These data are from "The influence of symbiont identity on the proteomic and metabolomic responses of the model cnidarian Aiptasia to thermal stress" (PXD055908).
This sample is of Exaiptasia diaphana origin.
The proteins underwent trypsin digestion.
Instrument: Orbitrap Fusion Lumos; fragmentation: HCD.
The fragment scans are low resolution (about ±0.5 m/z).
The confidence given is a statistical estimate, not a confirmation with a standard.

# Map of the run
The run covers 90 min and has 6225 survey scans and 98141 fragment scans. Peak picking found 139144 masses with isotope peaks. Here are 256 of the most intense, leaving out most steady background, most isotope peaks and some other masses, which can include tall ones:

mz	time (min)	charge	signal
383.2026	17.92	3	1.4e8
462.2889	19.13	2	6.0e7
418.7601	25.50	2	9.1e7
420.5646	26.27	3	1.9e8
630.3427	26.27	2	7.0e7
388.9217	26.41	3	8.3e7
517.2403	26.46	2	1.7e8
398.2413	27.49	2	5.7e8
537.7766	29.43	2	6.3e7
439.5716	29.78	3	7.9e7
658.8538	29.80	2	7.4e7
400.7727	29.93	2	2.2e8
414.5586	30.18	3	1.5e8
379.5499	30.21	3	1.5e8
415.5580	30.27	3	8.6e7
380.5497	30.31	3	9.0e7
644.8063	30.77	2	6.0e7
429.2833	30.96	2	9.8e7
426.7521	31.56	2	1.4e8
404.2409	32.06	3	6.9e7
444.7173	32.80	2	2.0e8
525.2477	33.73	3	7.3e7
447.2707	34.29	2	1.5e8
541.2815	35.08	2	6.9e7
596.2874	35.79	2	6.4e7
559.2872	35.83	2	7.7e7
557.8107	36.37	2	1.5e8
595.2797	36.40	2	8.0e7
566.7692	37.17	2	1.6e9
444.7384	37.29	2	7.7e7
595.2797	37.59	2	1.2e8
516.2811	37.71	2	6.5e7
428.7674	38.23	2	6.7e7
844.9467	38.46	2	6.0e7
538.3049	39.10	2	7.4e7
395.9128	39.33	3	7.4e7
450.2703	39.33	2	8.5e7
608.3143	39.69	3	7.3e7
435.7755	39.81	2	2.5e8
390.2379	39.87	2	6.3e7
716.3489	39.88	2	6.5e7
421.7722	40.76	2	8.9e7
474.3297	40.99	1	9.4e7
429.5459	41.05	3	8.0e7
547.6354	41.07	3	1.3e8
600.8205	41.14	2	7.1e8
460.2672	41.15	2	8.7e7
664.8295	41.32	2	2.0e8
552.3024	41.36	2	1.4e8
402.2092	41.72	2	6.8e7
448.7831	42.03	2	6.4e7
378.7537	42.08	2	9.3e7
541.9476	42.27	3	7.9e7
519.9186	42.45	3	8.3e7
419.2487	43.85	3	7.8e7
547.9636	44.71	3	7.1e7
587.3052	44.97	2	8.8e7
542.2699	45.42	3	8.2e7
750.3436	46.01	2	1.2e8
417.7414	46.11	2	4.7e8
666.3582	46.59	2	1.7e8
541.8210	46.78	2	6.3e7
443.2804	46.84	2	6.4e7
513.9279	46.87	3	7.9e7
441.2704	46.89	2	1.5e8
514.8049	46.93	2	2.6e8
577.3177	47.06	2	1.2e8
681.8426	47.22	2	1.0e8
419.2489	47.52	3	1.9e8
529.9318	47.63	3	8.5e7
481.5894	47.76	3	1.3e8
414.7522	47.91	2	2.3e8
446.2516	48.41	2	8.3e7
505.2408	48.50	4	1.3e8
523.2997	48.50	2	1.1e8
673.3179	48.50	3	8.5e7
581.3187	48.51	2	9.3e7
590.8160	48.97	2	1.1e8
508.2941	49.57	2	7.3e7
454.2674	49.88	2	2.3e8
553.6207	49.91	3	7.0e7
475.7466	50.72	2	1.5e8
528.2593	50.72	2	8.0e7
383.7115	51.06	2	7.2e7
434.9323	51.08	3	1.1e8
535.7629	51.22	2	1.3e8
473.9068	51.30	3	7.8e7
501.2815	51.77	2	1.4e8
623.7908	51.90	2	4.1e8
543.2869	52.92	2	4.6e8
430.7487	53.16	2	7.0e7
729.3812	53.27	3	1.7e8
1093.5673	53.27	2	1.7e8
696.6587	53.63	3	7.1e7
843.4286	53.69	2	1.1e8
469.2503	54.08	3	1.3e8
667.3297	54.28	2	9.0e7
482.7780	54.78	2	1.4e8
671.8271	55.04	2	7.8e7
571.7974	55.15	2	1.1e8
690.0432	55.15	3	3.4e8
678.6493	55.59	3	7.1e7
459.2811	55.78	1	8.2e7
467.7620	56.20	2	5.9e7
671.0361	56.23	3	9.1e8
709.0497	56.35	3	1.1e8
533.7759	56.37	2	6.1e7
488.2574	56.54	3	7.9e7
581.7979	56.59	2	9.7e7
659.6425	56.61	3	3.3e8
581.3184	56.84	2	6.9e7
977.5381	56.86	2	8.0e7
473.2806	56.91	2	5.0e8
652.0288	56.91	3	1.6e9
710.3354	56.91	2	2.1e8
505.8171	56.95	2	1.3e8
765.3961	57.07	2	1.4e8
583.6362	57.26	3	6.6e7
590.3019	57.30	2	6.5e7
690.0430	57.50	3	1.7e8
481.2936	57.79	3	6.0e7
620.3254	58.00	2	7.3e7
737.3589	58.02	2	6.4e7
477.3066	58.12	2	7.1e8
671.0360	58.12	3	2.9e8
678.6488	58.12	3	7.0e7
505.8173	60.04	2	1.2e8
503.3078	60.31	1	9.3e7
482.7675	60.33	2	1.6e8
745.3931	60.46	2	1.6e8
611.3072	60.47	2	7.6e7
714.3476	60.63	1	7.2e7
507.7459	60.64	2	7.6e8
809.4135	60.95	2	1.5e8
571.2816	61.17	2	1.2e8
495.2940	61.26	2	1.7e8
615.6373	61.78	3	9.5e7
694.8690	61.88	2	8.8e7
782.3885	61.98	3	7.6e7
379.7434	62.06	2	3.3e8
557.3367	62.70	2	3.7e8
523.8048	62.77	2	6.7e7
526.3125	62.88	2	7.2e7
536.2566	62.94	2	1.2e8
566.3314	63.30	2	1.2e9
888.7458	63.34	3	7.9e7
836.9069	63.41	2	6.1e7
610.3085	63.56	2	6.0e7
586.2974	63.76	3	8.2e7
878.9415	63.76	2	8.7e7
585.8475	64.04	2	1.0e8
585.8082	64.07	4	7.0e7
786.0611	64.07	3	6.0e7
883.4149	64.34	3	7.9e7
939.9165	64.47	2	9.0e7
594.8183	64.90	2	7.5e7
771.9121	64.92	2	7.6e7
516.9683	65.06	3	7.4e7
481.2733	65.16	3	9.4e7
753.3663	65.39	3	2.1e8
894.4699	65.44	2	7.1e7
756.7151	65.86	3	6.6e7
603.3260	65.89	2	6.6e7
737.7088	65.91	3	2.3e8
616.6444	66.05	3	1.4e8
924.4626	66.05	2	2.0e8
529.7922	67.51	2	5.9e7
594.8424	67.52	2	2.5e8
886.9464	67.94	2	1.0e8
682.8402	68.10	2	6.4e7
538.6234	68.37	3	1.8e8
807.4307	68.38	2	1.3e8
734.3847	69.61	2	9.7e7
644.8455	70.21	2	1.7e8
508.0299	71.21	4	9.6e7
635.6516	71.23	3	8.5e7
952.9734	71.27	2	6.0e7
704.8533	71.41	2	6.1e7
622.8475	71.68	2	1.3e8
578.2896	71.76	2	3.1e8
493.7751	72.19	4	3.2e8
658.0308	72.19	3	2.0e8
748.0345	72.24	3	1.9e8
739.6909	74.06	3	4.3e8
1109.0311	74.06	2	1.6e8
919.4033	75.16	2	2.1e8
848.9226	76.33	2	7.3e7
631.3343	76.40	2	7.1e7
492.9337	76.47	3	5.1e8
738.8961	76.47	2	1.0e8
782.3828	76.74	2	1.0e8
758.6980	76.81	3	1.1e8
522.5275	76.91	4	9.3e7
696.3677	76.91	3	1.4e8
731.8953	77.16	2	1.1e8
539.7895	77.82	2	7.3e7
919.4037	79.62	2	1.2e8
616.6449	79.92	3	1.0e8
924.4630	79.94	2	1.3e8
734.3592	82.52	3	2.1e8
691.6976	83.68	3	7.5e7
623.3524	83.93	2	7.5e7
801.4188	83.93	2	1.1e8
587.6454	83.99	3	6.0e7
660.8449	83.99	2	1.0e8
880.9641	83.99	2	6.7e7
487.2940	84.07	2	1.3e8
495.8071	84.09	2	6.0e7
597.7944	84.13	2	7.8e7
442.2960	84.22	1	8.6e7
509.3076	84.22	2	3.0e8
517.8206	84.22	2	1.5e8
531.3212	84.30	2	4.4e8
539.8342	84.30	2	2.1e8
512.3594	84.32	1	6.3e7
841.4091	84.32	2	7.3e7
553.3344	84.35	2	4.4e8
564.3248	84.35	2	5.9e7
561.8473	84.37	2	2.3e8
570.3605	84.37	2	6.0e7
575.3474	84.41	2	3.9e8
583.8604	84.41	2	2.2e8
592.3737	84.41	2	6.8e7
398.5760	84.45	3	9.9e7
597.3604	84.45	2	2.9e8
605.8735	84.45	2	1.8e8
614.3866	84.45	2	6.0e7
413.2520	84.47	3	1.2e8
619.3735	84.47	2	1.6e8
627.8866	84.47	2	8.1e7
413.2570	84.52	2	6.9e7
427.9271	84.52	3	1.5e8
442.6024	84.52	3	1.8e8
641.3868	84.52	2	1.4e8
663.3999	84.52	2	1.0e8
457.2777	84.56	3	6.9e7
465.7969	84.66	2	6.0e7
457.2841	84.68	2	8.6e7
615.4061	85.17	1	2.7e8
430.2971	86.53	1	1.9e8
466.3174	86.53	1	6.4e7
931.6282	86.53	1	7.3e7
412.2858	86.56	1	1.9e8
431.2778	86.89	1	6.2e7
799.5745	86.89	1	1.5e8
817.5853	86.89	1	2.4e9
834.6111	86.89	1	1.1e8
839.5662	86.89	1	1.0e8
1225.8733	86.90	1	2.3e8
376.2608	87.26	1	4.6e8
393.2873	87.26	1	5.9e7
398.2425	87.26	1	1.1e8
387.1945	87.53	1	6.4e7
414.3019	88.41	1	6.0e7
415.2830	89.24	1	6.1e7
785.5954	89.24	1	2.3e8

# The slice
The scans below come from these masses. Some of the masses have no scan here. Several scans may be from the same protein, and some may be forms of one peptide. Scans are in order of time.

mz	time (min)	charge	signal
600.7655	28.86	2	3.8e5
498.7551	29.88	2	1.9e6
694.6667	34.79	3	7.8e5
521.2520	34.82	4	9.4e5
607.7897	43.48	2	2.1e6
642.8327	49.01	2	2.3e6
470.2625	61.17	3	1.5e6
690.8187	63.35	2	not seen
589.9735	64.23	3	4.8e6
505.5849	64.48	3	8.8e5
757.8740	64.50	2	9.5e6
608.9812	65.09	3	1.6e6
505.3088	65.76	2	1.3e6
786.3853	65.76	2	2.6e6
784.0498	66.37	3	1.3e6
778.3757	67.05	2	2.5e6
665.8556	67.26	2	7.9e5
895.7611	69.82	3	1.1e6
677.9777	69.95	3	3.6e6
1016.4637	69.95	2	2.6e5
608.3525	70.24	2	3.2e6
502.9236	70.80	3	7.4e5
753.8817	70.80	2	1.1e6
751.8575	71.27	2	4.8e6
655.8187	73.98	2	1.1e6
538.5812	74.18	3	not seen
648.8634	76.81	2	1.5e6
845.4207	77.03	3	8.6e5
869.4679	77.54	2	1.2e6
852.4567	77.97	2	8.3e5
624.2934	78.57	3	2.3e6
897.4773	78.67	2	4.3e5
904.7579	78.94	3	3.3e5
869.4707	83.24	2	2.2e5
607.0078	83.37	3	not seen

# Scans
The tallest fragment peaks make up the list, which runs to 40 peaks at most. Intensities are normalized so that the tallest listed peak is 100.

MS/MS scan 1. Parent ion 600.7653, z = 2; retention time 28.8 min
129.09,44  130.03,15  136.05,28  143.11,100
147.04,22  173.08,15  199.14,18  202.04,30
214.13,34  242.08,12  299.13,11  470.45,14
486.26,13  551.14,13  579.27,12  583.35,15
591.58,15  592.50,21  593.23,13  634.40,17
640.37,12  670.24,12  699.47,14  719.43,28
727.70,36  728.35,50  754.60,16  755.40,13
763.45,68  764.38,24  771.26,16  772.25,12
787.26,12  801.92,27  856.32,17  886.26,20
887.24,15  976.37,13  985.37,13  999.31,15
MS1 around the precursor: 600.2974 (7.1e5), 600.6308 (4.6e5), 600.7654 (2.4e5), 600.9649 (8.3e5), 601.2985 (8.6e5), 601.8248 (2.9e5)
Marked peaks: {"129.09": "y1-H2O", "136.05": "immonium Y", "147.04": "y1", "202.04": "b2", "591.58": "p-H2O 2+", "670.24": "y5", "771.26": "y6", "886.26": "y7", "999.31": "y8"}
Candidates, best first: {"SNLDTEYAC(cam)K": 0.99}
From: FERM domain-containing protein (A0A913XEA2)

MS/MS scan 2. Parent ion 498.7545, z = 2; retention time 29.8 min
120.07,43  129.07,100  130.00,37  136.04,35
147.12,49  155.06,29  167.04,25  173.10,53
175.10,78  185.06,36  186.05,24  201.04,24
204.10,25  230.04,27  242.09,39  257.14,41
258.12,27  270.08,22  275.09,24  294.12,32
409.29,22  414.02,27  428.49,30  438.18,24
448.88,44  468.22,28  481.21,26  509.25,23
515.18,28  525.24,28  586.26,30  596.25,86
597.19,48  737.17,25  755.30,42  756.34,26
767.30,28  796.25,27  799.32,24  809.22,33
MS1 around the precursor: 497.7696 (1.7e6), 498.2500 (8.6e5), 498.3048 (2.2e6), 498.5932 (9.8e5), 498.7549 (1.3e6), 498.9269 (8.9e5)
Marked peaks: {"129.07": "y1-H2O", "136.04": "immonium Y", "147.12": "y1", "173.10": "a2", "201.04": "b2", "204.10": "y2", "257.14": "y3-H2O", "270.08": "b3-H2O", "275.09": "y3", "438.18": "y4", "509.25": "y5", "596.25": "y6", "796.25": "y8"}
Candidates, best first: {"EASISAYAGK": 0.99}
From: Dihydrolipoyl dehydrogenase (A0A913XU62)

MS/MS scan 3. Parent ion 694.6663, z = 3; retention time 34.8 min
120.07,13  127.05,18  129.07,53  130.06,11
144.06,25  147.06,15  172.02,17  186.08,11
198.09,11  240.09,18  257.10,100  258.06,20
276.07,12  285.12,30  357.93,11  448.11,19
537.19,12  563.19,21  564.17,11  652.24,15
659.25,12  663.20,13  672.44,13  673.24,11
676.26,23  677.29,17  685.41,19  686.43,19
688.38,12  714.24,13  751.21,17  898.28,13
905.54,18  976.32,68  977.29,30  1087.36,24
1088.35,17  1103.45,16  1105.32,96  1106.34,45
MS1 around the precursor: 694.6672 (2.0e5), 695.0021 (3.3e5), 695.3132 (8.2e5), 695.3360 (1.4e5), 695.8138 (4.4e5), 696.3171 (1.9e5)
Marked peaks: {"120.07": "immonium F", "127.05": "b2-H2O", "129.07": "y1-H2O", "147.06": "y1", "257.10": "y2-H2O", "357.93": "b7 2+", "537.19": "y4", "652.24": "y5", "714.24": "b7", "751.21": "y6", "898.28": "y7", "905.54": "y15 2+"}
Candidates, best first: {"SGKPSQELENNFVDDM(ox)KK": 0.99}
From: N-myc downstream regulated (A0A913X1D2)

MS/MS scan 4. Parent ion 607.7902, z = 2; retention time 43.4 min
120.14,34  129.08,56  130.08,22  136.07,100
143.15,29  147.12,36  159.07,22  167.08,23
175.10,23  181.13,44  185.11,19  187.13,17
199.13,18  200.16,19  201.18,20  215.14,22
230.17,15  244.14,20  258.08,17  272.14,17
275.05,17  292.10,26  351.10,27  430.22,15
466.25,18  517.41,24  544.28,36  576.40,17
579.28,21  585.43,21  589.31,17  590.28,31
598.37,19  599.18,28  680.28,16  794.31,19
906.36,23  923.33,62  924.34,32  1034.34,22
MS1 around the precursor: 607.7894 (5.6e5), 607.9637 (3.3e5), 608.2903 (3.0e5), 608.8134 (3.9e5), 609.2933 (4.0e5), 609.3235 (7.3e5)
Marked peaks: {"120.14": "immonium F", "129.08": "y1-H2O", "147.12": "y1", "275.05": "b2-NH3", "292.10": "b2", "351.10": "y3", "466.25": "y4", "579.28": "y5", "680.28": "y6", "794.31": "y7", "906.36": "y8-NH3", "923.33": "y8", "924.34": "y8 iso1"}
Candidates, best first: {"YQENTLDGFK": 0.99}
From: GP-PDE domain-containing protein (A0A913YAT8)

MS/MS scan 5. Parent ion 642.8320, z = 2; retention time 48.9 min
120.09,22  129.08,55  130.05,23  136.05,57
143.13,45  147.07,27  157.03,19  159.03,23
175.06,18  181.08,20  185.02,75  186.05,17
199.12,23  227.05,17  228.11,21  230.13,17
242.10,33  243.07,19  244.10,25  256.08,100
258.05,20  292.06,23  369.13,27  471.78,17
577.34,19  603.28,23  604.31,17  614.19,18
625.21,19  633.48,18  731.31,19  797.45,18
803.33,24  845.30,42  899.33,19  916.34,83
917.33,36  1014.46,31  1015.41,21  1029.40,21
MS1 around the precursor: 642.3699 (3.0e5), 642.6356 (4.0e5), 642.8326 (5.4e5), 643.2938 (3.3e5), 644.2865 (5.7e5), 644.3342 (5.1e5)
Marked peaks: {"129.08": "y1-H2O", "147.07": "y1", "157.03": "a2", "185.02": "b2", "228.11": "a3", "242.10": "y2-H2O", "256.08": "b3", "369.13": "b4", "577.34": "y11-H2O 2+", "603.28": "y5", "731.31": "y6", "845.30": "y7", "899.33": "y8-NH3", "916.34": "y8", "917.33": "y8 iso1", "1029.40": "y9"}
Candidates, best first: {"(ac)-AAAIANQNNDLK": 0.99}
From: Tryptophan synthase beta chain-like PALP domain-containing protein (A0A913Y490)

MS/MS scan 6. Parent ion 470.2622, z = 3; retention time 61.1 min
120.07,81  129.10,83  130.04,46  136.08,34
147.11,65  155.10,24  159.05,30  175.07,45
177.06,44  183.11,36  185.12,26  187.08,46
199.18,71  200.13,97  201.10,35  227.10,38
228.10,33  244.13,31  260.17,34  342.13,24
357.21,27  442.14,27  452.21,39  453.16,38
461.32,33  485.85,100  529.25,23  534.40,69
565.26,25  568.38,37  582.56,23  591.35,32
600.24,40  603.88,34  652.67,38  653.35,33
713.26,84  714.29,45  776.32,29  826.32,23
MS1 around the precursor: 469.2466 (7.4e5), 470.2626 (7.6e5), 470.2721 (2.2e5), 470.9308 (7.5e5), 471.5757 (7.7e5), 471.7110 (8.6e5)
Marked peaks: {"120.07": "immonium F", "129.10": "y1-H2O", "147.11": "y1", "200.13": "a2", "260.17": "y2", "342.13": "b3", "485.85": "y8 2+", "534.40": "y9 2+", "591.35": "y10 2+", "776.32": "y7"}
Candidates, best first: {"NINPH(cam)NLAAFLK": 0.90}
From: N-myc downstream regulated (A0A913X1D2)

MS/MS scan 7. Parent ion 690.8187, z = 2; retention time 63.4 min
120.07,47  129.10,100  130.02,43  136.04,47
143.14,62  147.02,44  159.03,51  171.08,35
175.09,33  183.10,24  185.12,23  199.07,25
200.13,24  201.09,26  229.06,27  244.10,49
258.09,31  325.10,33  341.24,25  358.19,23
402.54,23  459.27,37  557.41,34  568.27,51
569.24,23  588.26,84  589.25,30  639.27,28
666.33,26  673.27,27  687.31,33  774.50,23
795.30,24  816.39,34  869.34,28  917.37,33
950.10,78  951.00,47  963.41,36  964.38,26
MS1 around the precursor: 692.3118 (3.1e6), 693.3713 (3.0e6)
Marked peaks: {"120.07": "immonium F", "129.10": "b2 or y1-H2O", "147.02": "y1", "159.03": "immonium W", "258.09": "b3", "588.26": "y5", "589.25": "y5 iso1", "687.31": "y6", "816.39": "y7", "963.41": "y8", "964.38": "y8 iso1"}
Candidates, best first: {"GAEC(cam)FEVPTGWK": 0.99}
From: phosphoglucomutase (alpha-D-glucose-1,6-bisphosphate-dependent) (A0A913X435)

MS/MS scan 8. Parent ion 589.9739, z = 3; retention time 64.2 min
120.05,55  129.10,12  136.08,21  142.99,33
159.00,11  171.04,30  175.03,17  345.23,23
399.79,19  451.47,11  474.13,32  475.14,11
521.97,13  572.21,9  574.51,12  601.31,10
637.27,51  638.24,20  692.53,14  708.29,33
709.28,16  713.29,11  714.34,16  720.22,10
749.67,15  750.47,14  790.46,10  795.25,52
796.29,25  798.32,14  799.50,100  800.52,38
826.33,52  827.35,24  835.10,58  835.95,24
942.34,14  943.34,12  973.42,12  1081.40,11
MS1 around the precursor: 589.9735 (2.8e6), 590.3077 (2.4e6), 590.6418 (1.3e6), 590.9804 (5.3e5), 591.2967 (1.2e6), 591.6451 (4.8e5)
Marked peaks: {"120.05": "immonium F", "136.08": "immonium Y", "142.99": "a2", "171.04": "b2", "175.03": "y1", "345.23": "y3", "474.13": "y4", "475.14": "y4 iso1", "637.27": "y5", "692.53": "y12 2+", "708.29": "y6", "709.28": "y6 iso1", "713.29": "b7", "749.67": "y13 2+", "790.46": "y14-H2O 2+", "795.25": "y7", "796.29": "y7 iso1", "799.50": "y14 2+", "826.33": "b8", "827.35": "b8 iso1", "835.10": "y15 2+", "942.34": "y8", "973.42": "b9"}
Candidates, best first: {"VAVDRDGLFSAYEAVR": 0.99}
From: Coactosin-like protein (A0A913WRA1)

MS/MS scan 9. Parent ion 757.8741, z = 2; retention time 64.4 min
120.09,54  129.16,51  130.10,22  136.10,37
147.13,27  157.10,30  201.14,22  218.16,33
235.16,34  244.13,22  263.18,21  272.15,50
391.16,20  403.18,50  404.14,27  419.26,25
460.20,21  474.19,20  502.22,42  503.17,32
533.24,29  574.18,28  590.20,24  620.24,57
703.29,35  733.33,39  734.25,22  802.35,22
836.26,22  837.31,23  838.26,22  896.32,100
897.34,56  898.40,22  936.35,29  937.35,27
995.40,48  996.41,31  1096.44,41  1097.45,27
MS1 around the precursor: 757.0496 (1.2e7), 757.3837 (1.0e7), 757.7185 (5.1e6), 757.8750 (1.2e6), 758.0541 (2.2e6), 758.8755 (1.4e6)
Marked peaks: {"120.09": "immonium F", "129.16": "a2 or y1-H2O", "136.10": "immonium Y", "147.13": "y1", "157.10": "b2", "201.14": "y2-NH3", "218.16": "y2", "244.13": "a3", "272.15": "b3", "391.16": "a4", "419.26": "b4", "502.22": "b5-H2O", "533.24": "y5", "620.24": "y6", "733.33": "y7", "734.25": "y7 iso1", "896.32": "y8", "897.34": "y8 iso1", "995.40": "y9", "996.41": "y9 iso1", "1096.44": "y10", "1097.45": "y10 iso1"}
Candidates, best first: {"VGDFTVYISGEEAK": 0.99}
From: N-myc downstream regulated (A0A913X1D2)

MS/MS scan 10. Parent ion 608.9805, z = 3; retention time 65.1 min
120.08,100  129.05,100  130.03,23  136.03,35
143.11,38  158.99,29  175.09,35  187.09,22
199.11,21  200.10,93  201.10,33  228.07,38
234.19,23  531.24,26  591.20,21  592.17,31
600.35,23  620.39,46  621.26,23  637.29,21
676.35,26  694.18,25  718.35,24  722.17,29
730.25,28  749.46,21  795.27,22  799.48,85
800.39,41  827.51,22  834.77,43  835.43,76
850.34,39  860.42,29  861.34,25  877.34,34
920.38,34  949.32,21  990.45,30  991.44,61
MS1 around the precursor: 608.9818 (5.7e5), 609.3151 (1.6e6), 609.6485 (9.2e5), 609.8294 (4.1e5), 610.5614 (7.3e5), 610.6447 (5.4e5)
Marked peaks: {"120.08": "immonium F", "129.05": "a1", "136.03": "immonium Y", "175.09": "y1", "200.10": "a2", "228.07": "b2", "637.29": "y5", "676.35": "b12 2+", "795.27": "y7", "799.48": "y14 2+", "834.77": "y15 2+"}
Candidates, best first: {"(cam)-VAVDRDGLFSAYEAVR": 0.40}
From: Coactosin-like protein (A0A913WRA1), if the peptide is right

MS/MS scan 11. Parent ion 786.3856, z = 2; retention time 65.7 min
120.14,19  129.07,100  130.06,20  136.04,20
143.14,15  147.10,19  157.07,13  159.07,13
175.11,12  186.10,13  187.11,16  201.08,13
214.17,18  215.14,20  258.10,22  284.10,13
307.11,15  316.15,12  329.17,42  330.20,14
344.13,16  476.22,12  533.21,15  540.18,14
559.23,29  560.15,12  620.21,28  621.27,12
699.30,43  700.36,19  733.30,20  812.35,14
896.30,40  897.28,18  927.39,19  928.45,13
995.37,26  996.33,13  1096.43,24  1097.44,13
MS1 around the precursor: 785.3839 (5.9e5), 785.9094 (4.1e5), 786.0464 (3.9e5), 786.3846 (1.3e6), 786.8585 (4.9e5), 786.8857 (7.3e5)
Compared with scan 9, this peptide measures about 57.02 Da heavier. The peaks in common include that scan's y1, y5, y6, y7, y8 and y9. Shifted by that mass: that scan's b2 to 214.17, b3 to 329.17.
Marked peaks: {"120.14": "immonium F", "129.07": "a1", "136.04": "immonium Y", "147.10": "y1", "157.07": "b1", "186.10": "a2", "201.08": "y2-NH3", "214.17": "b2", "329.17": "b3", "476.22": "y4 or b4", "533.21": "y5", "559.23": "b5-H2O", "560.15": "b5-H2O iso1", "620.21": "y6", "621.27": "y6 iso1", "699.30": "y13-H2O 2+", "733.30": "y7", "896.30": "y8", "897.28": "y8 iso1", "995.37": "y9", "996.33": "y9 iso1", "1096.43": "y10 or b10"}
Candidates, best first: {"(cam)-VGDFTVYISGEEAK": 0.75, "VGD(cam)FTVYISGEEAK": 0.10}
Localization is not certain.
From: N-myc downstream regulated (A0A913X1D2)

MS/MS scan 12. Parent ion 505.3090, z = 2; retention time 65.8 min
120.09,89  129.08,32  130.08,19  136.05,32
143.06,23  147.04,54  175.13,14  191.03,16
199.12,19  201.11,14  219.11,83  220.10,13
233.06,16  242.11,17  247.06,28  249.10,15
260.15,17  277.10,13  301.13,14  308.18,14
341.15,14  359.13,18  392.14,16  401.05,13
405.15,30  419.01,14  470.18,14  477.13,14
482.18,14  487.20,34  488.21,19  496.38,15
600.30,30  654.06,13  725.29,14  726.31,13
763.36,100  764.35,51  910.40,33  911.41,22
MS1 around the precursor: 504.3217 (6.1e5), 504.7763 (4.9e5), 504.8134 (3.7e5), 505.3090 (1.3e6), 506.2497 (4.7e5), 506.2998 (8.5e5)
Marked peaks: {"120.09": "immonium F", "129.08": "y1-H2O", "136.05": "immonium Y", "147.04": "y1", "219.11": "a2", "242.11": "y2-H2O", "247.06": "b2", "260.15": "y2", "301.13": "y5 2+", "341.15": "y3-H2O", "359.13": "y3", "392.14": "b3-H2O", "470.18": "y4-NH3", "487.20": "y4", "496.38": "p-H2O 2+", "600.30": "y5", "763.36": "y6", "764.35": "y6 iso1", "910.40": "y7", "911.41": "y7 iso1"}
Candidates, best first: {"VFYIQVLK": 0.99}
From: FERM domain-containing protein (A0A913XEA2)

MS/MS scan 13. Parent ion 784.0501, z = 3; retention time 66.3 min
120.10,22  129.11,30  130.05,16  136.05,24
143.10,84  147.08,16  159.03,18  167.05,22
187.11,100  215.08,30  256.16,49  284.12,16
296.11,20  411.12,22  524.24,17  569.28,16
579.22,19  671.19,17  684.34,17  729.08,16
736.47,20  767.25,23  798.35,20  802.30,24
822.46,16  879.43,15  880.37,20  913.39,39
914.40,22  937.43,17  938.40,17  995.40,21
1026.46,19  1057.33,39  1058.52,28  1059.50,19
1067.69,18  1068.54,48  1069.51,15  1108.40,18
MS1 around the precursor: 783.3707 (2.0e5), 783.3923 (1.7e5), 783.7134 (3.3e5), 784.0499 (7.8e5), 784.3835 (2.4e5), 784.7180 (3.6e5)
Marked peaks: {"120.10": "immonium F", "129.11": "y1-H2O", "147.08": "y1", "159.03": "immonium W", "187.11": "a2", "215.08": "b2", "284.12": "y3-NH3", "729.08": "y15 2+", "802.30": "y8", "879.43": "y17 2+", "1057.33": "y11", "1058.52": "y11 iso1"}
Candidates, best first: {"TIDDFDWTLGKGPTPSESTGPK as its M+1 isotope": 0.75}
From: MAM domain-containing protein (A0A913XEE5), if the peptide is right

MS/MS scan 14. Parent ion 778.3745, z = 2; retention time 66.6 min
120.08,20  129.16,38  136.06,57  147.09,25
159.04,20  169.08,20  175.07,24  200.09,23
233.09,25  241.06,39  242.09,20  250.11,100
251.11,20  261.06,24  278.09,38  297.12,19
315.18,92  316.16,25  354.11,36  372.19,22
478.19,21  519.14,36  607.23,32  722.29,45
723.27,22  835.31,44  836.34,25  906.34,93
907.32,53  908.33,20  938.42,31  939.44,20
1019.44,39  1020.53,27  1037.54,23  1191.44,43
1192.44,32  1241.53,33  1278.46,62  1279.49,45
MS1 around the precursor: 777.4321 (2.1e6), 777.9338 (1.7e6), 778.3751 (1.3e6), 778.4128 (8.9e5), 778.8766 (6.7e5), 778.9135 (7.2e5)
Marked peaks: {"120.08": "immonium F", "136.06": "immonium Y", "175.07": "y1", "250.11": "a2", "261.06": "b2-NH3", "278.09": "b2", "478.19": "y4", "519.14": "b5-H2O", "607.23": "y5", "722.29": "y6", "723.27": "y6 iso1", "835.31": "y7", "836.34": "y7 iso1", "906.34": "y8", "907.32": "y8 iso1", "1019.44": "y9", "1020.53": "y9 iso1", "1191.44": "y11", "1192.44": "y11 iso1", "1278.46": "y12", "1279.49": "y12 iso1"}
Candidates, best first: {"NYSGDIAIDEVGFR": 0.99}
From: MAM domain-containing protein (A0A913XEE5)

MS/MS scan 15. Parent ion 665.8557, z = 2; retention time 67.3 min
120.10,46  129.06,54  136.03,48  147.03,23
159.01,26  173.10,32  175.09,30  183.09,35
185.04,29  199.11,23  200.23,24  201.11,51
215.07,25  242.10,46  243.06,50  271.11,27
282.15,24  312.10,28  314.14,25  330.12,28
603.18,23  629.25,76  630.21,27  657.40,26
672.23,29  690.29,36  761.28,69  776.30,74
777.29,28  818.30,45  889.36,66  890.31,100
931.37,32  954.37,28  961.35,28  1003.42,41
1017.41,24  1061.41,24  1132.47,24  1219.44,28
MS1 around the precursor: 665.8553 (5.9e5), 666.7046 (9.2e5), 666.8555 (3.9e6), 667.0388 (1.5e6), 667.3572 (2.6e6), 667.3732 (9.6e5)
Marked peaks: {"120.10": "immonium F", "173.10": "a2", "175.09": "y1", "183.09": "b2-H2O", "201.11": "b2", "314.14": "b3", "629.25": "y5", "630.21": "y5 iso1", "776.30": "y6", "777.29": "y6 iso1", "889.36": "y7", "1017.41": "y8"}
Candidates, best first: {"AELQLFPEEVR": 0.99}
From: Ferrochelatase (A0A913WWH1)

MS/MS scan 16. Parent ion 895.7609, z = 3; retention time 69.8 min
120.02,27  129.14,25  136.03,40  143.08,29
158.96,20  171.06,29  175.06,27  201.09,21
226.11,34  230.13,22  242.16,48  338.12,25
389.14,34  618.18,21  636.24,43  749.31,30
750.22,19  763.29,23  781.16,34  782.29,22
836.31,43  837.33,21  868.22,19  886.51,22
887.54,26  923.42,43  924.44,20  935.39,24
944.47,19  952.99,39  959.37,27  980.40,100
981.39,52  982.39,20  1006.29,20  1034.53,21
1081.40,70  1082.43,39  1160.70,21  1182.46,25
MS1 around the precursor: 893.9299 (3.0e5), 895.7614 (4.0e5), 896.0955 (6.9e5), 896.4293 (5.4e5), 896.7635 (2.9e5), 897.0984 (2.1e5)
Marked peaks: {"120.02": "immonium F", "136.03": "immonium Y", "143.08": "a2", "171.06": "b2", "175.06": "y1", "226.11": "y3 2+", "242.16": "b3", "338.12": "y2", "389.14": "b4", "618.18": "b6", "636.24": "y5", "749.31": "y6", "750.22": "y6 iso1", "763.29": "b7-H2O", "781.16": "b7", "782.29": "b7 iso1", "836.31": "y7", "837.33": "y7 iso1", "923.42": "y8", "924.44": "y8 iso1", "952.99": "y17 2+", "980.40": "y9", "981.39": "y9 iso1", "1006.29": "b9", "1034.53": "y18 2+", "1081.40": "y10", "1182.46": "y11"}
Candidates, best first: {"AVAFTQYPQYSC(cam)STTGSSINAIYR": 0.99}
From: Ferrochelatase (A0A913WWH1)

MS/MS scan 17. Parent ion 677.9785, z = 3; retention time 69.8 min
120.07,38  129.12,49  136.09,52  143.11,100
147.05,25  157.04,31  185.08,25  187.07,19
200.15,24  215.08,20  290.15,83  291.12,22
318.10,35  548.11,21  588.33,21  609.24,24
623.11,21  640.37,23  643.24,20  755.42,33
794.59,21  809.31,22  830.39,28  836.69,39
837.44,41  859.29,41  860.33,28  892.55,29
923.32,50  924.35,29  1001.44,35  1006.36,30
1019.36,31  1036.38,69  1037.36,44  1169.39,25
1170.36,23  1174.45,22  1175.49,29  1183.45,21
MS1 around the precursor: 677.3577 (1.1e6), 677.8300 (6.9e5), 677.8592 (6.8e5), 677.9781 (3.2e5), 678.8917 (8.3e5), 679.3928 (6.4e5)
Marked peaks: {"120.07": "immonium F", "136.09": "immonium Y", "157.04": "y1-H2O", "548.11": "y4", "640.37": "y10 2+", "755.42": "y12 2+", "836.69": "y13 2+", "1019.36": "y8"}
Candidates, best first: {"SGSQYDDFLTELKDEER": 0.90}
From: Coactosin-like protein (A0A913WRA1)

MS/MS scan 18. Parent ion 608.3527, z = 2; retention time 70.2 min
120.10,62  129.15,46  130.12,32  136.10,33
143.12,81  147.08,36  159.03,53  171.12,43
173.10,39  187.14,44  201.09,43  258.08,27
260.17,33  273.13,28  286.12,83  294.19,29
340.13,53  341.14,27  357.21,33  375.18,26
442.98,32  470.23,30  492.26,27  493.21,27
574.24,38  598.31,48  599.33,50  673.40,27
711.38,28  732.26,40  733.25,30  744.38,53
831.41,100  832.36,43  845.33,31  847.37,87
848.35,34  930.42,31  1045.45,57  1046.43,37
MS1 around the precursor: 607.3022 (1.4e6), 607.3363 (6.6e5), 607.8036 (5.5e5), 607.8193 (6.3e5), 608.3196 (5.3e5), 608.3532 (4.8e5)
Marked peaks: {"129.15": "y1-H2O", "143.12": "a2", "147.08": "y1", "171.12": "b2", "258.08": "a3", "260.17": "y2", "286.12": "b3", "470.23": "y4-NH3", "574.24": "y5", "599.33": "p-H2O 2+", "711.38": "b8-H2O", "744.38": "y7", "831.41": "y8", "832.36": "y8 iso1", "930.42": "y9", "1045.45": "y10", "1046.43": "y10 iso1"}
Candidates, best first: {"GIDVSGISLNLK": 0.99}
From: Dihydrolipoyl dehydrogenase (A0A913XU62)

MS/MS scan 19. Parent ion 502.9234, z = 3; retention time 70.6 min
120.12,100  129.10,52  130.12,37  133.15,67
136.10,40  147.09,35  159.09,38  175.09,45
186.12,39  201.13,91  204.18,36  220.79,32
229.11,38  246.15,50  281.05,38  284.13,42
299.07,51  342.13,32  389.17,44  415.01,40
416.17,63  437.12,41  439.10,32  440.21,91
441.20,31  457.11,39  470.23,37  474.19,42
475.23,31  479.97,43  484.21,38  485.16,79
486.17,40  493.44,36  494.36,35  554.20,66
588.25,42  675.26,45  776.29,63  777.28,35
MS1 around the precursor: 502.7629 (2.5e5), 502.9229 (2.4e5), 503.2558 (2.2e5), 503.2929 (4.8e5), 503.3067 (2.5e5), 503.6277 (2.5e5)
Marked peaks: {"120.12": "immonium F", "175.09": "y1", "186.12": "b2", "246.15": "y2", "299.07": "b3", "440.21": "y4", "441.20": "y4 iso1", "474.19": "y8 2+", "554.20": "y5 or y9 2+"}
Candidates, best first: {"NAITC(cam)FFVNPPAR": 0.99}
From: P-type domain-containing protein (A0A913XBU6)

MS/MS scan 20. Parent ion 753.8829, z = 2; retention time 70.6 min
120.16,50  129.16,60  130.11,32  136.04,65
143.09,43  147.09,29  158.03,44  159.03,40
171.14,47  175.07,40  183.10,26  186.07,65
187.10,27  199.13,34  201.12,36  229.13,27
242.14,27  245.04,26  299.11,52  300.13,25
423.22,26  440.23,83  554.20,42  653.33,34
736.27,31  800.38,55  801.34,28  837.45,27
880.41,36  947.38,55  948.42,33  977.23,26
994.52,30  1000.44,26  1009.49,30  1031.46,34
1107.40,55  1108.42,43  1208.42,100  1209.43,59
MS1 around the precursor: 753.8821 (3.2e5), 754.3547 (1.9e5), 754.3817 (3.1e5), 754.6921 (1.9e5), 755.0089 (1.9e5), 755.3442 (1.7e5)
The same neutral mass as scan 19, in a different charge state and at about the same time. The peaks in common include that scan's b2, b3, y1 and y4.
Marked peaks: {"120.16": "immonium F", "158.03": "a2", "175.07": "y1", "186.07": "b2", "229.13": "y2-NH3", "299.11": "b3", "423.22": "y4-NH3", "440.23": "y4", "554.20": "y5", "653.33": "y6", "800.38": "y7", "801.34": "y7 iso1", "837.45": "b7-NH3", "947.38": "y8", "948.42": "y8 iso1", "1107.40": "y9", "1108.42": "y9 iso1", "1208.42": "y10", "1209.43": "y10 iso1"}
Candidates, best first: {"NAITC(cam)FFVNPPAR": 0.99}
From: P-type domain-containing protein (A0A913XBU6)

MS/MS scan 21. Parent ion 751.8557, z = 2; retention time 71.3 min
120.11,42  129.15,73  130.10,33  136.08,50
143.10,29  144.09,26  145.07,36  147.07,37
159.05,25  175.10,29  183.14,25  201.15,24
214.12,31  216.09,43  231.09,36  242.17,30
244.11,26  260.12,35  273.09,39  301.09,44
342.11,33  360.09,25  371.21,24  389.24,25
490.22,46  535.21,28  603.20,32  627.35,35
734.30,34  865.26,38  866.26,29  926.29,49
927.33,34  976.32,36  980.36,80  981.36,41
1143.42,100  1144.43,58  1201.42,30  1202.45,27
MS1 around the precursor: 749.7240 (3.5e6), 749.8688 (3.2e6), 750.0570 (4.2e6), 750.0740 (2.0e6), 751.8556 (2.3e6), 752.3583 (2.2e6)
Marked peaks: {"120.11": "immonium F", "136.08": "immonium Y", "145.07": "b2", "147.07": "y1", "242.17": "y2-H2O", "260.12": "y2", "342.11": "b4-H2O", "360.09": "b4", "371.21": "y3-H2O", "389.24": "y3", "490.22": "y4", "603.20": "y5", "865.26": "y7", "980.36": "y8", "981.36": "y8 iso1", "1143.42": "y9", "1144.43": "y9 iso1"}
Candidates, best first: {"SGSQYDDFLTELK": 0.99}
From: Coactosin-like protein (A0A913WRA1)

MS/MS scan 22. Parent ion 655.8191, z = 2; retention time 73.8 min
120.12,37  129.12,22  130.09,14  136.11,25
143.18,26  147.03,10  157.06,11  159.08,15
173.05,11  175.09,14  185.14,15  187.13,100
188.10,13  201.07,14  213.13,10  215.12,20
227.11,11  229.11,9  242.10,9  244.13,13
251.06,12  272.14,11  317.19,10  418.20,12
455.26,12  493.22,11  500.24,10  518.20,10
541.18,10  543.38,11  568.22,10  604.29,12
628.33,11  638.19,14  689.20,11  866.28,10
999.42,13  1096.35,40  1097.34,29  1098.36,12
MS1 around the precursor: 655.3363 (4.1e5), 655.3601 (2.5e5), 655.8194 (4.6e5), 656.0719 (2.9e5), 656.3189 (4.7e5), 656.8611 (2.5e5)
Marked peaks: {"120.12": "immonium F", "129.12": "y1-H2O", "147.03": "y1", "159.08": "immonium W", "187.13": "a2", "215.12": "b2", "317.19": "y3", "418.20": "y4", "604.29": "y5", "689.20": "b6-H2O", "866.28": "y7", "1096.35": "y9", "1097.34": "y9 iso1"}
Candidates, best first: {"TIDDFDWTLGK": 0.98}
From: MAM domain-containing protein (A0A913XEE5)

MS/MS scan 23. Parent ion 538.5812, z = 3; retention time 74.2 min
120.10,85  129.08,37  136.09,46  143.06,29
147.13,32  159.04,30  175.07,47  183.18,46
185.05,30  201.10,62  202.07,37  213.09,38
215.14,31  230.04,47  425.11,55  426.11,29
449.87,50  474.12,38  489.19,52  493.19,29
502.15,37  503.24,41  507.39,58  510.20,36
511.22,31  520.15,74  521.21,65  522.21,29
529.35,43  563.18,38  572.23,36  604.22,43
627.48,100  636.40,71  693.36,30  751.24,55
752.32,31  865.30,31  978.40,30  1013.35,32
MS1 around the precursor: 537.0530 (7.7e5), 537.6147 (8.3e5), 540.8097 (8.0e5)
Marked peaks: {"120.10": "immonium F", "143.06": "y2-H2O 2+", "159.04": "immonium W", "175.07": "y1", "230.04": "b2", "449.87": "y6 2+", "489.19": "y3", "507.39": "y7 2+", "563.18": "b9 2+", "572.23": "y8 2+", "604.22": "y4", "636.40": "y9 2+", "751.24": "y5", "752.32": "y5 iso1", "1013.35": "y7"}
Candidates, best first: {"NDLEEDFFDWKR": 0.99}
From: MAM domain-containing protein (A0A913XEE5)

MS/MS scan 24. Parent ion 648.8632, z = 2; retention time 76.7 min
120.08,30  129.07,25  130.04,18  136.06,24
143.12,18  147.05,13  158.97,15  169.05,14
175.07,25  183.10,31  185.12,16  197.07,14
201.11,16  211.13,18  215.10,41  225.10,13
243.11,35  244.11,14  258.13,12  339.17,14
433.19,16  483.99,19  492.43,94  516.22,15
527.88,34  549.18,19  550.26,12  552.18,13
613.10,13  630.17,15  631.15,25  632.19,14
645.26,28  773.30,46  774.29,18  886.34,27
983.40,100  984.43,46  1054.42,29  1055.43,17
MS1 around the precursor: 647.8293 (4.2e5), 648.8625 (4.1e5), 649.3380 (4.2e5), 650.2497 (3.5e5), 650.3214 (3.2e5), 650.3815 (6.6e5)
Marked peaks: {"175.07": "y1", "215.10": "a2", "225.10": "b2-H2O", "243.11": "b2", "492.43": "y8 2+", "516.22": "y4", "527.88": "y9 2+", "645.26": "y5", "773.30": "y6", "774.29": "y6 iso1", "886.34": "y7", "983.40": "y8", "984.43": "y8 iso1", "1054.42": "y9", "1055.43": "y9 iso1"}
Candidates, best first: {"ELAPLQELIDR": 0.99}
From: MOB kinase activator-like 1 (A0A913XCE0)

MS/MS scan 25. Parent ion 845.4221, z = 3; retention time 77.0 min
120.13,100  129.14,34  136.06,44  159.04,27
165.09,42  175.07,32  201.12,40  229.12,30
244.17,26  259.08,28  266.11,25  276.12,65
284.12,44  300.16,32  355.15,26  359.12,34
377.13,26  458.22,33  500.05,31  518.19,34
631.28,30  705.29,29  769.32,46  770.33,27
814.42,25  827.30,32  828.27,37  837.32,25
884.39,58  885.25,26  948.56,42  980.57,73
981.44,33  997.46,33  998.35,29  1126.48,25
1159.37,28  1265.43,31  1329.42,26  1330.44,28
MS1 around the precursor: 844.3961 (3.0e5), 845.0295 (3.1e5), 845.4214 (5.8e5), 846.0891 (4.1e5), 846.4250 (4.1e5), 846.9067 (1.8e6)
Marked peaks: {"120.13": "immonium F", "129.14": "y1-H2O", "136.06": "immonium Y", "259.08": "b2-NH3", "266.11": "y2-H2O", "276.12": "b2", "284.12": "y2", "355.15": "y3", "359.12": "b3-H2O", "377.13": "b3", "458.22": "b4-H2O", "769.32": "y7", "770.33": "y7 iso1", "884.39": "y8", "885.25": "y8 iso1", "980.57": "y18 2+", "997.46": "y9", "1126.48": "b21 2+", "1329.42": "y12"}
Candidates, best first: {"FQTVVPSVYAIGDC(cam)IDGPM(ox)LAHK": 0.90}
From: Dihydrolipoyl dehydrogenase (A0A913XU62)

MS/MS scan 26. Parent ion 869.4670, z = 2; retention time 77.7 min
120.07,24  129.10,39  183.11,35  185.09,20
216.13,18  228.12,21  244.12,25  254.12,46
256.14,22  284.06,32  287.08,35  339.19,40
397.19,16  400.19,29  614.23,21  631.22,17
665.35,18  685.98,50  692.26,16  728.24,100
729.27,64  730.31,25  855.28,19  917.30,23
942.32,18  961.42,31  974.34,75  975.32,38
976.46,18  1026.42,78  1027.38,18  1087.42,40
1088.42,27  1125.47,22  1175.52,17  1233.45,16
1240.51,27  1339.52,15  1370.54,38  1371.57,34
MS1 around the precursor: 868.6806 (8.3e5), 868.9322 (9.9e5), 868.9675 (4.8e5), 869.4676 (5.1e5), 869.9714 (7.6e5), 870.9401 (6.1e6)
Marked peaks: {"129.10": "a2 or y1-H2O", "254.12": "b3", "685.98": "y12 2+", "692.26": "y6", "917.30": "y8", "974.34": "y9", "975.32": "y9 iso1", "1087.42": "y10", "1088.42": "y10 iso1", "1370.54": "y12", "1371.57": "y12 iso1"}
Candidates, best first: {"VGPLPWLGPQTEDSIK as its M+1 isotope": 0.90}
From: Ferrochelatase (A0A913WWH1)

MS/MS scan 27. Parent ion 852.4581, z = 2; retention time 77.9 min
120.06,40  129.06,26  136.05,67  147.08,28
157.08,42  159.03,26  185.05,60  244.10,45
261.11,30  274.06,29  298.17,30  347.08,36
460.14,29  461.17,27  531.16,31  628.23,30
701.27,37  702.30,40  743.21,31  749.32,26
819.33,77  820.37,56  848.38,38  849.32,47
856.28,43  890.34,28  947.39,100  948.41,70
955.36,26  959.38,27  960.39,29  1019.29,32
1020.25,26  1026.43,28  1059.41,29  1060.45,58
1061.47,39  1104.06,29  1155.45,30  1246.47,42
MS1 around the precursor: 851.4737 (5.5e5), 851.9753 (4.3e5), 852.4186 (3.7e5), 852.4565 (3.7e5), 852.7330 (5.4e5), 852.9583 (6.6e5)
Marked peaks: {"120.06": "immonium F", "129.06": "y1-H2O", "147.08": "y1", "157.08": "a2", "185.05": "b2", "298.17": "b3", "531.16": "y10 2+", "819.33": "y7", "890.34": "y8", "947.39": "y9", "948.41": "y9 iso1", "1060.45": "y10", "1061.47": "y10 iso1", "1246.47": "y12"}
Candidates, best first: {"AILC(cam)GELGAPESFIVK": 0.99}
From: phosphoglucomutase (alpha-D-glucose-1,6-bisphosphate-dependent) (A0A913X435)

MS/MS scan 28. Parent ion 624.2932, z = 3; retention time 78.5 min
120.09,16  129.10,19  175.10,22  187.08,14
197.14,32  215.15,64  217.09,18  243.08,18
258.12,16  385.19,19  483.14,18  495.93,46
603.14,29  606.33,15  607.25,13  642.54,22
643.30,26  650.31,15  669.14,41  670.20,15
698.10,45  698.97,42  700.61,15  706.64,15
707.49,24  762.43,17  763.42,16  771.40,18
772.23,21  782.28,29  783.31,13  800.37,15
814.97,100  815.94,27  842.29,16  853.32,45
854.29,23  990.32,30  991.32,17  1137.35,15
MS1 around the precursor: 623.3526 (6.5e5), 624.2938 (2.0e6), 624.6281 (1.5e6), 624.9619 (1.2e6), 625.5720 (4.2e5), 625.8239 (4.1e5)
Marked peaks: {"120.09": "immonium F", "175.10": "y1", "215.15": "a2", "243.08": "b2", "495.93": "y8 2+", "643.30": "y10 2+", "669.14": "y5", "670.20": "y5 iso1", "706.64": "y11 2+", "762.43": "y12-H2O 2+", "771.40": "y12 2+", "782.28": "y6", "783.31": "y6 iso1", "814.97": "y13 2+", "853.32": "y7", "854.29": "y7 iso1", "990.32": "y8", "991.32": "y8 iso1", "1137.35": "y9"}
Candidates, best first: {"ELSEQFFHALSEYDR": 0.99}
From: N-myc downstream regulated (A0A913X1D2)

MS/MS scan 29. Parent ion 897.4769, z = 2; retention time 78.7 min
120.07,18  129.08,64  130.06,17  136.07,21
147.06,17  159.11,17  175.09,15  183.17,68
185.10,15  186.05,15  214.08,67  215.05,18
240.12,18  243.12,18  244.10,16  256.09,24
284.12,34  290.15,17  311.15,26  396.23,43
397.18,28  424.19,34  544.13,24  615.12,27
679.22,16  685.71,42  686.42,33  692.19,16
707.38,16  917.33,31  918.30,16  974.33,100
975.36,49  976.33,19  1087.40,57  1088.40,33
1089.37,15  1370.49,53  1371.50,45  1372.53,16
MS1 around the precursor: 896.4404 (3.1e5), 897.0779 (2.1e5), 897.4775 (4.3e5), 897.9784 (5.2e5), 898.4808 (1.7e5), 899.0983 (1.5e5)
Marked peaks: {"129.08": "a1 or y1-H2O", "147.06": "y1", "159.11": "immonium W", "186.05": "a2", "214.08": "b2", "243.12": "y2-NH3", "311.15": "b3", "396.23": "a4", "424.19": "b4", "544.13": "y10 2+", "679.22": "a6", "685.71": "y12 2+", "692.19": "y6", "707.38": "b6", "917.33": "y8", "918.30": "y8 iso1", "974.33": "y9", "975.36": "y9 iso1", "1087.40": "y10", "1088.40": "y10 iso1", "1370.49": "y12", "1371.50": "y12 iso1"}
Candidates, best first: {"(cam)-VGPLPWLGPQTEDSIK": 0.70}
From: Ferrochelatase (A0A913WWH1), if the peptide is right

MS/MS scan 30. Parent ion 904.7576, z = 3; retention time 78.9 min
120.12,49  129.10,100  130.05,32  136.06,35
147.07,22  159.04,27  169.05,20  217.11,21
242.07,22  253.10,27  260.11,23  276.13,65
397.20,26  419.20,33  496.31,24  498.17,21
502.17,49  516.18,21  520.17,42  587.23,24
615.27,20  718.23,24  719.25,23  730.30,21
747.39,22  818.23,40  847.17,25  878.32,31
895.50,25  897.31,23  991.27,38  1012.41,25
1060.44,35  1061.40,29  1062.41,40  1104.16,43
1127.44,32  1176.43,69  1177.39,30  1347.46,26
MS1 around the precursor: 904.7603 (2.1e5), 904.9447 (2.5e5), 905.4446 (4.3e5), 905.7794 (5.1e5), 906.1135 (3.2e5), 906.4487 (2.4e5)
Marked peaks: {"120.12": "immonium F", "129.10": "y1-H2O", "136.06": "immonium Y", "147.07": "y1", "159.04": "immonium W", "242.07": "y2-H2O", "260.11": "y2", "397.20": "y3", "496.31": "y4", "718.23": "b6", "818.23": "b21 3+", "847.17": "b7", "897.31": "y8", "1012.41": "y9", "1062.41": "y18 2+", "1104.16": "b9", "1127.44": "y10", "1347.46": "y12"}
Candidates, best first: {"DDKTEEEWALFGYDDSNTVVHLK as its M+1 isotope": 0.99}
From: Coactosin-like protein (A0A913WRA1)

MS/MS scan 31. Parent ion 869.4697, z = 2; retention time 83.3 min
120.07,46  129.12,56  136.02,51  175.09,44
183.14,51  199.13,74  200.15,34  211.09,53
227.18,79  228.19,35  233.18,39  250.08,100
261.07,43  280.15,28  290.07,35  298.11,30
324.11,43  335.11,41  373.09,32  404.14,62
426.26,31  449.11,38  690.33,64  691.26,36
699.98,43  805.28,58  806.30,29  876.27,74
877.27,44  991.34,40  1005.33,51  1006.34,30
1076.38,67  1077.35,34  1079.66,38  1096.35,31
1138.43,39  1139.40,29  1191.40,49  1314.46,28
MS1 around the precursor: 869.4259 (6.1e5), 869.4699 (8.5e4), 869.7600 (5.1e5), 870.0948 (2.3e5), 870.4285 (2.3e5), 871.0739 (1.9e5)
Marked peaks: {"120.07": "immonium F", "136.02": "immonium Y", "199.13": "a2", "227.18": "b2", "373.09": "y3", "699.98": "y12 2+", "991.34": "y9", "1138.43": "y10", "1139.40": "y10 iso1"}
Candidates, best first: {"LILPYFTTTDISPEK": 0.75}
From: DUF885 domain-containing protein (A0A913XD24), if the peptide is right

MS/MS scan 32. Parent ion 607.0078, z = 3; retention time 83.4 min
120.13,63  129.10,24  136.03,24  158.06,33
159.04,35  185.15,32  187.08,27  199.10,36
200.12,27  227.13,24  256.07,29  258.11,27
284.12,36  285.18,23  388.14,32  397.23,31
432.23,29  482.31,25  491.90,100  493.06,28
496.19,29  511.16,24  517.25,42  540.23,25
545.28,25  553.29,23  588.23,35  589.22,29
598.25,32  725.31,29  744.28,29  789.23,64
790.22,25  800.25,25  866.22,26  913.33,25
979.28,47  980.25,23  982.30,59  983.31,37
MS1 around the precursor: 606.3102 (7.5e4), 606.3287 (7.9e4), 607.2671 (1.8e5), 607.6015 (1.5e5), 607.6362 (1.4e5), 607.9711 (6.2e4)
Marked peaks: {"120.13": "immonium F", "129.10": "y1-H2O", "199.10": "a2", "227.13": "b2", "256.07": "a3", "284.12": "b3", "397.23": "b4", "482.31": "a5", "491.90": "y9 2+", "553.29": "y5", "598.25": "b11 2+", "725.31": "y7", "982.30": "y9", "983.31": "y9 iso1"}
Candidates, best first: {"ILGLIVVEPC(cam)TATASFK": 0.90}
From: N-myc downstream regulated (A0A913X1D2)

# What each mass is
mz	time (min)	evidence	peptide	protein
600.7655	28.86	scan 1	SNLDTEYAC(cam)K	FERM domain-containing protein (A0A913XEA2)
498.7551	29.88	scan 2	EASISAYAGK	Dihydrolipoyl dehydrogenase (A0A913XU62)
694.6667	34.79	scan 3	SGKPSQELENNFVDDM(ox)KK	N-myc downstream regulated (A0A913X1D2)
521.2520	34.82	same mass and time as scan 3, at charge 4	SGKPSQELENNFVDDM(ox)KK	N-myc downstream regulated (A0A913X1D2)
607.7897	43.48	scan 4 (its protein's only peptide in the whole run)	YQENTLDGFK	GP-PDE domain-containing protein (A0A913YAT8) (rests on one peptide)
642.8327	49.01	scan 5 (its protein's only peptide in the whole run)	(ac)-AAAIANQNNDLK	Tryptophan synthase beta chain-like PALP domain-containing protein (A0A913Y490) (rests on one peptide)
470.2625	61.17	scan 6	NINPH(cam)NLAAFLK	N-myc downstream regulated (A0A913X1D2)
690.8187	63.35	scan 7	GAEC(cam)FEVPTGWK	phosphoglucomutase (alpha-D-glucose-1,6-bisphosphate-dependent) (A0A913X435)
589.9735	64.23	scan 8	VAVDRDGLFSAYEAVR	Coactosin-like protein (A0A913WRA1)
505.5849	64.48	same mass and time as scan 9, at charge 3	VGDFTVYISGEEAK	N-myc downstream regulated (A0A913X1D2)
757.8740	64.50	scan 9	VGDFTVYISGEEAK	N-myc downstream regulated (A0A913X1D2)
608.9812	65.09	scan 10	(cam)-VAVDRDGLFSAYEAVR (only a guess)	Coactosin-like protein (A0A913WRA1), if the peptide is right
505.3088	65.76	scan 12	VFYIQVLK	FERM domain-containing protein (A0A913XEA2)
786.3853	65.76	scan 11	(cam)-VGDFTVYISGEEAK (site uncertain)	N-myc downstream regulated (A0A913X1D2)
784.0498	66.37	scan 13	TIDDFDWTLGKGPTPSESTGPK as its M+1 isotope (uncertain)	MAM domain-containing protein (A0A913XEE5), if the peptide is right
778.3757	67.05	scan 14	NYSGDIAIDEVGFR	MAM domain-containing protein (A0A913XEE5)
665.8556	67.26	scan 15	AELQLFPEEVR	Ferrochelatase (A0A913WWH1)
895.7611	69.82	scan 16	AVAFTQYPQYSC(cam)STTGSSINAIYR	Ferrochelatase (A0A913WWH1)
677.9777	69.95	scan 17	SGSQYDDFLTELKDEER	Coactosin-like protein (A0A913WRA1)
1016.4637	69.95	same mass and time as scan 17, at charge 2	SGSQYDDFLTELKDEER	Coactosin-like protein (A0A913WRA1)
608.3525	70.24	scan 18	GIDVSGISLNLK	Dihydrolipoyl dehydrogenase (A0A913XU62)
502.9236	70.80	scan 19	NAITC(cam)FFVNPPAR	P-type domain-containing protein (A0A913XBU6)
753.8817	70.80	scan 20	NAITC(cam)FFVNPPAR	P-type domain-containing protein (A0A913XBU6)
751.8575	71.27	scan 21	SGSQYDDFLTELK	Coactosin-like protein (A0A913WRA1)
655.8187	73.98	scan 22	TIDDFDWTLGK	MAM domain-containing protein (A0A913XEE5)
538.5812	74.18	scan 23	NDLEEDFFDWKR	MAM domain-containing protein (A0A913XEE5)
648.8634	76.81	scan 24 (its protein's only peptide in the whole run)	ELAPLQELIDR	MOB kinase activator-like 1 (A0A913XCE0) (rests on one peptide)
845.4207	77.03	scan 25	FQTVVPSVYAIGDC(cam)IDGPM(ox)LAHK	Dihydrolipoyl dehydrogenase (A0A913XU62)
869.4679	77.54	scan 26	VGPLPWLGPQTEDSIK as its M+1 isotope	Ferrochelatase (A0A913WWH1)
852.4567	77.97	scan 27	AILC(cam)GELGAPESFIVK	phosphoglucomutase (alpha-D-glucose-1,6-bisphosphate-dependent) (A0A913X435)
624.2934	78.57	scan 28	ELSEQFFHALSEYDR	N-myc downstream regulated (A0A913X1D2)
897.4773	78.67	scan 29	(cam)-VGPLPWLGPQTEDSIK (uncertain)	Ferrochelatase (A0A913WWH1), if the peptide is right
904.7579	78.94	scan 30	DDKTEEEWALFGYDDSNTVVHLK as its M+1 isotope	Coactosin-like protein (A0A913WRA1)
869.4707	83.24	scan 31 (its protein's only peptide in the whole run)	LILPYFTTTDISPEK (uncertain)	DUF885 domain-containing protein (A0A913XD24), if the peptide is right (rests on one peptide)
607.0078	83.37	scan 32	ILGLIVVEPC(cam)TATASFK	N-myc downstream regulated (A0A913X1D2)

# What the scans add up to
- Scans 1 and 12: 2 peptides of FERM domain-containing protein (A0A913XEA2). These scans cover residues 8-17 and 252-259 of its 503 residues.
- Scans 2, 18 and 25: 3 peptides of Dihydrolipoyl dehydrogenase (A0A913XU62). These scans cover residues 112-123, 345-367 and 498-507 of its 511 residues.
- Scans 3, 6, 9, 11, 28 and 32: 5 peptides of N-myc downstream regulated (A0A913X1D2). These scans cover residues 14-27, 140-156, 190-219 and 258-272 of its 334 residues.
- Scans 7 and 27: 2 peptides of phosphoglucomutase (alpha-D-glucose-1,6-bisphosphate-dependent) (A0A913X435). These scans cover residues 302-317 and 416-427 of its 633 residues.
- Scans 8, 17, 21 and 30: 4 peptides of Coactosin-like protein (A0A913WRA1). These scans cover residues 2-57 of its 141 residues. Scan 10 may belong here too.
- Scans 14, 22 and 23: 3 peptides of MAM domain-containing protein (A0A913XEE5). These scans cover residues 405-415, 583-594 and 880-893 of its 904 residues. Scan 13 may belong here too.
- Scans 15, 16 and 26: 3 peptides of Ferrochelatase (A0A913WWH1). These scans cover residues 163-186, 221-231 and 283-298 of its 402 residues. Scan 29 may belong here too.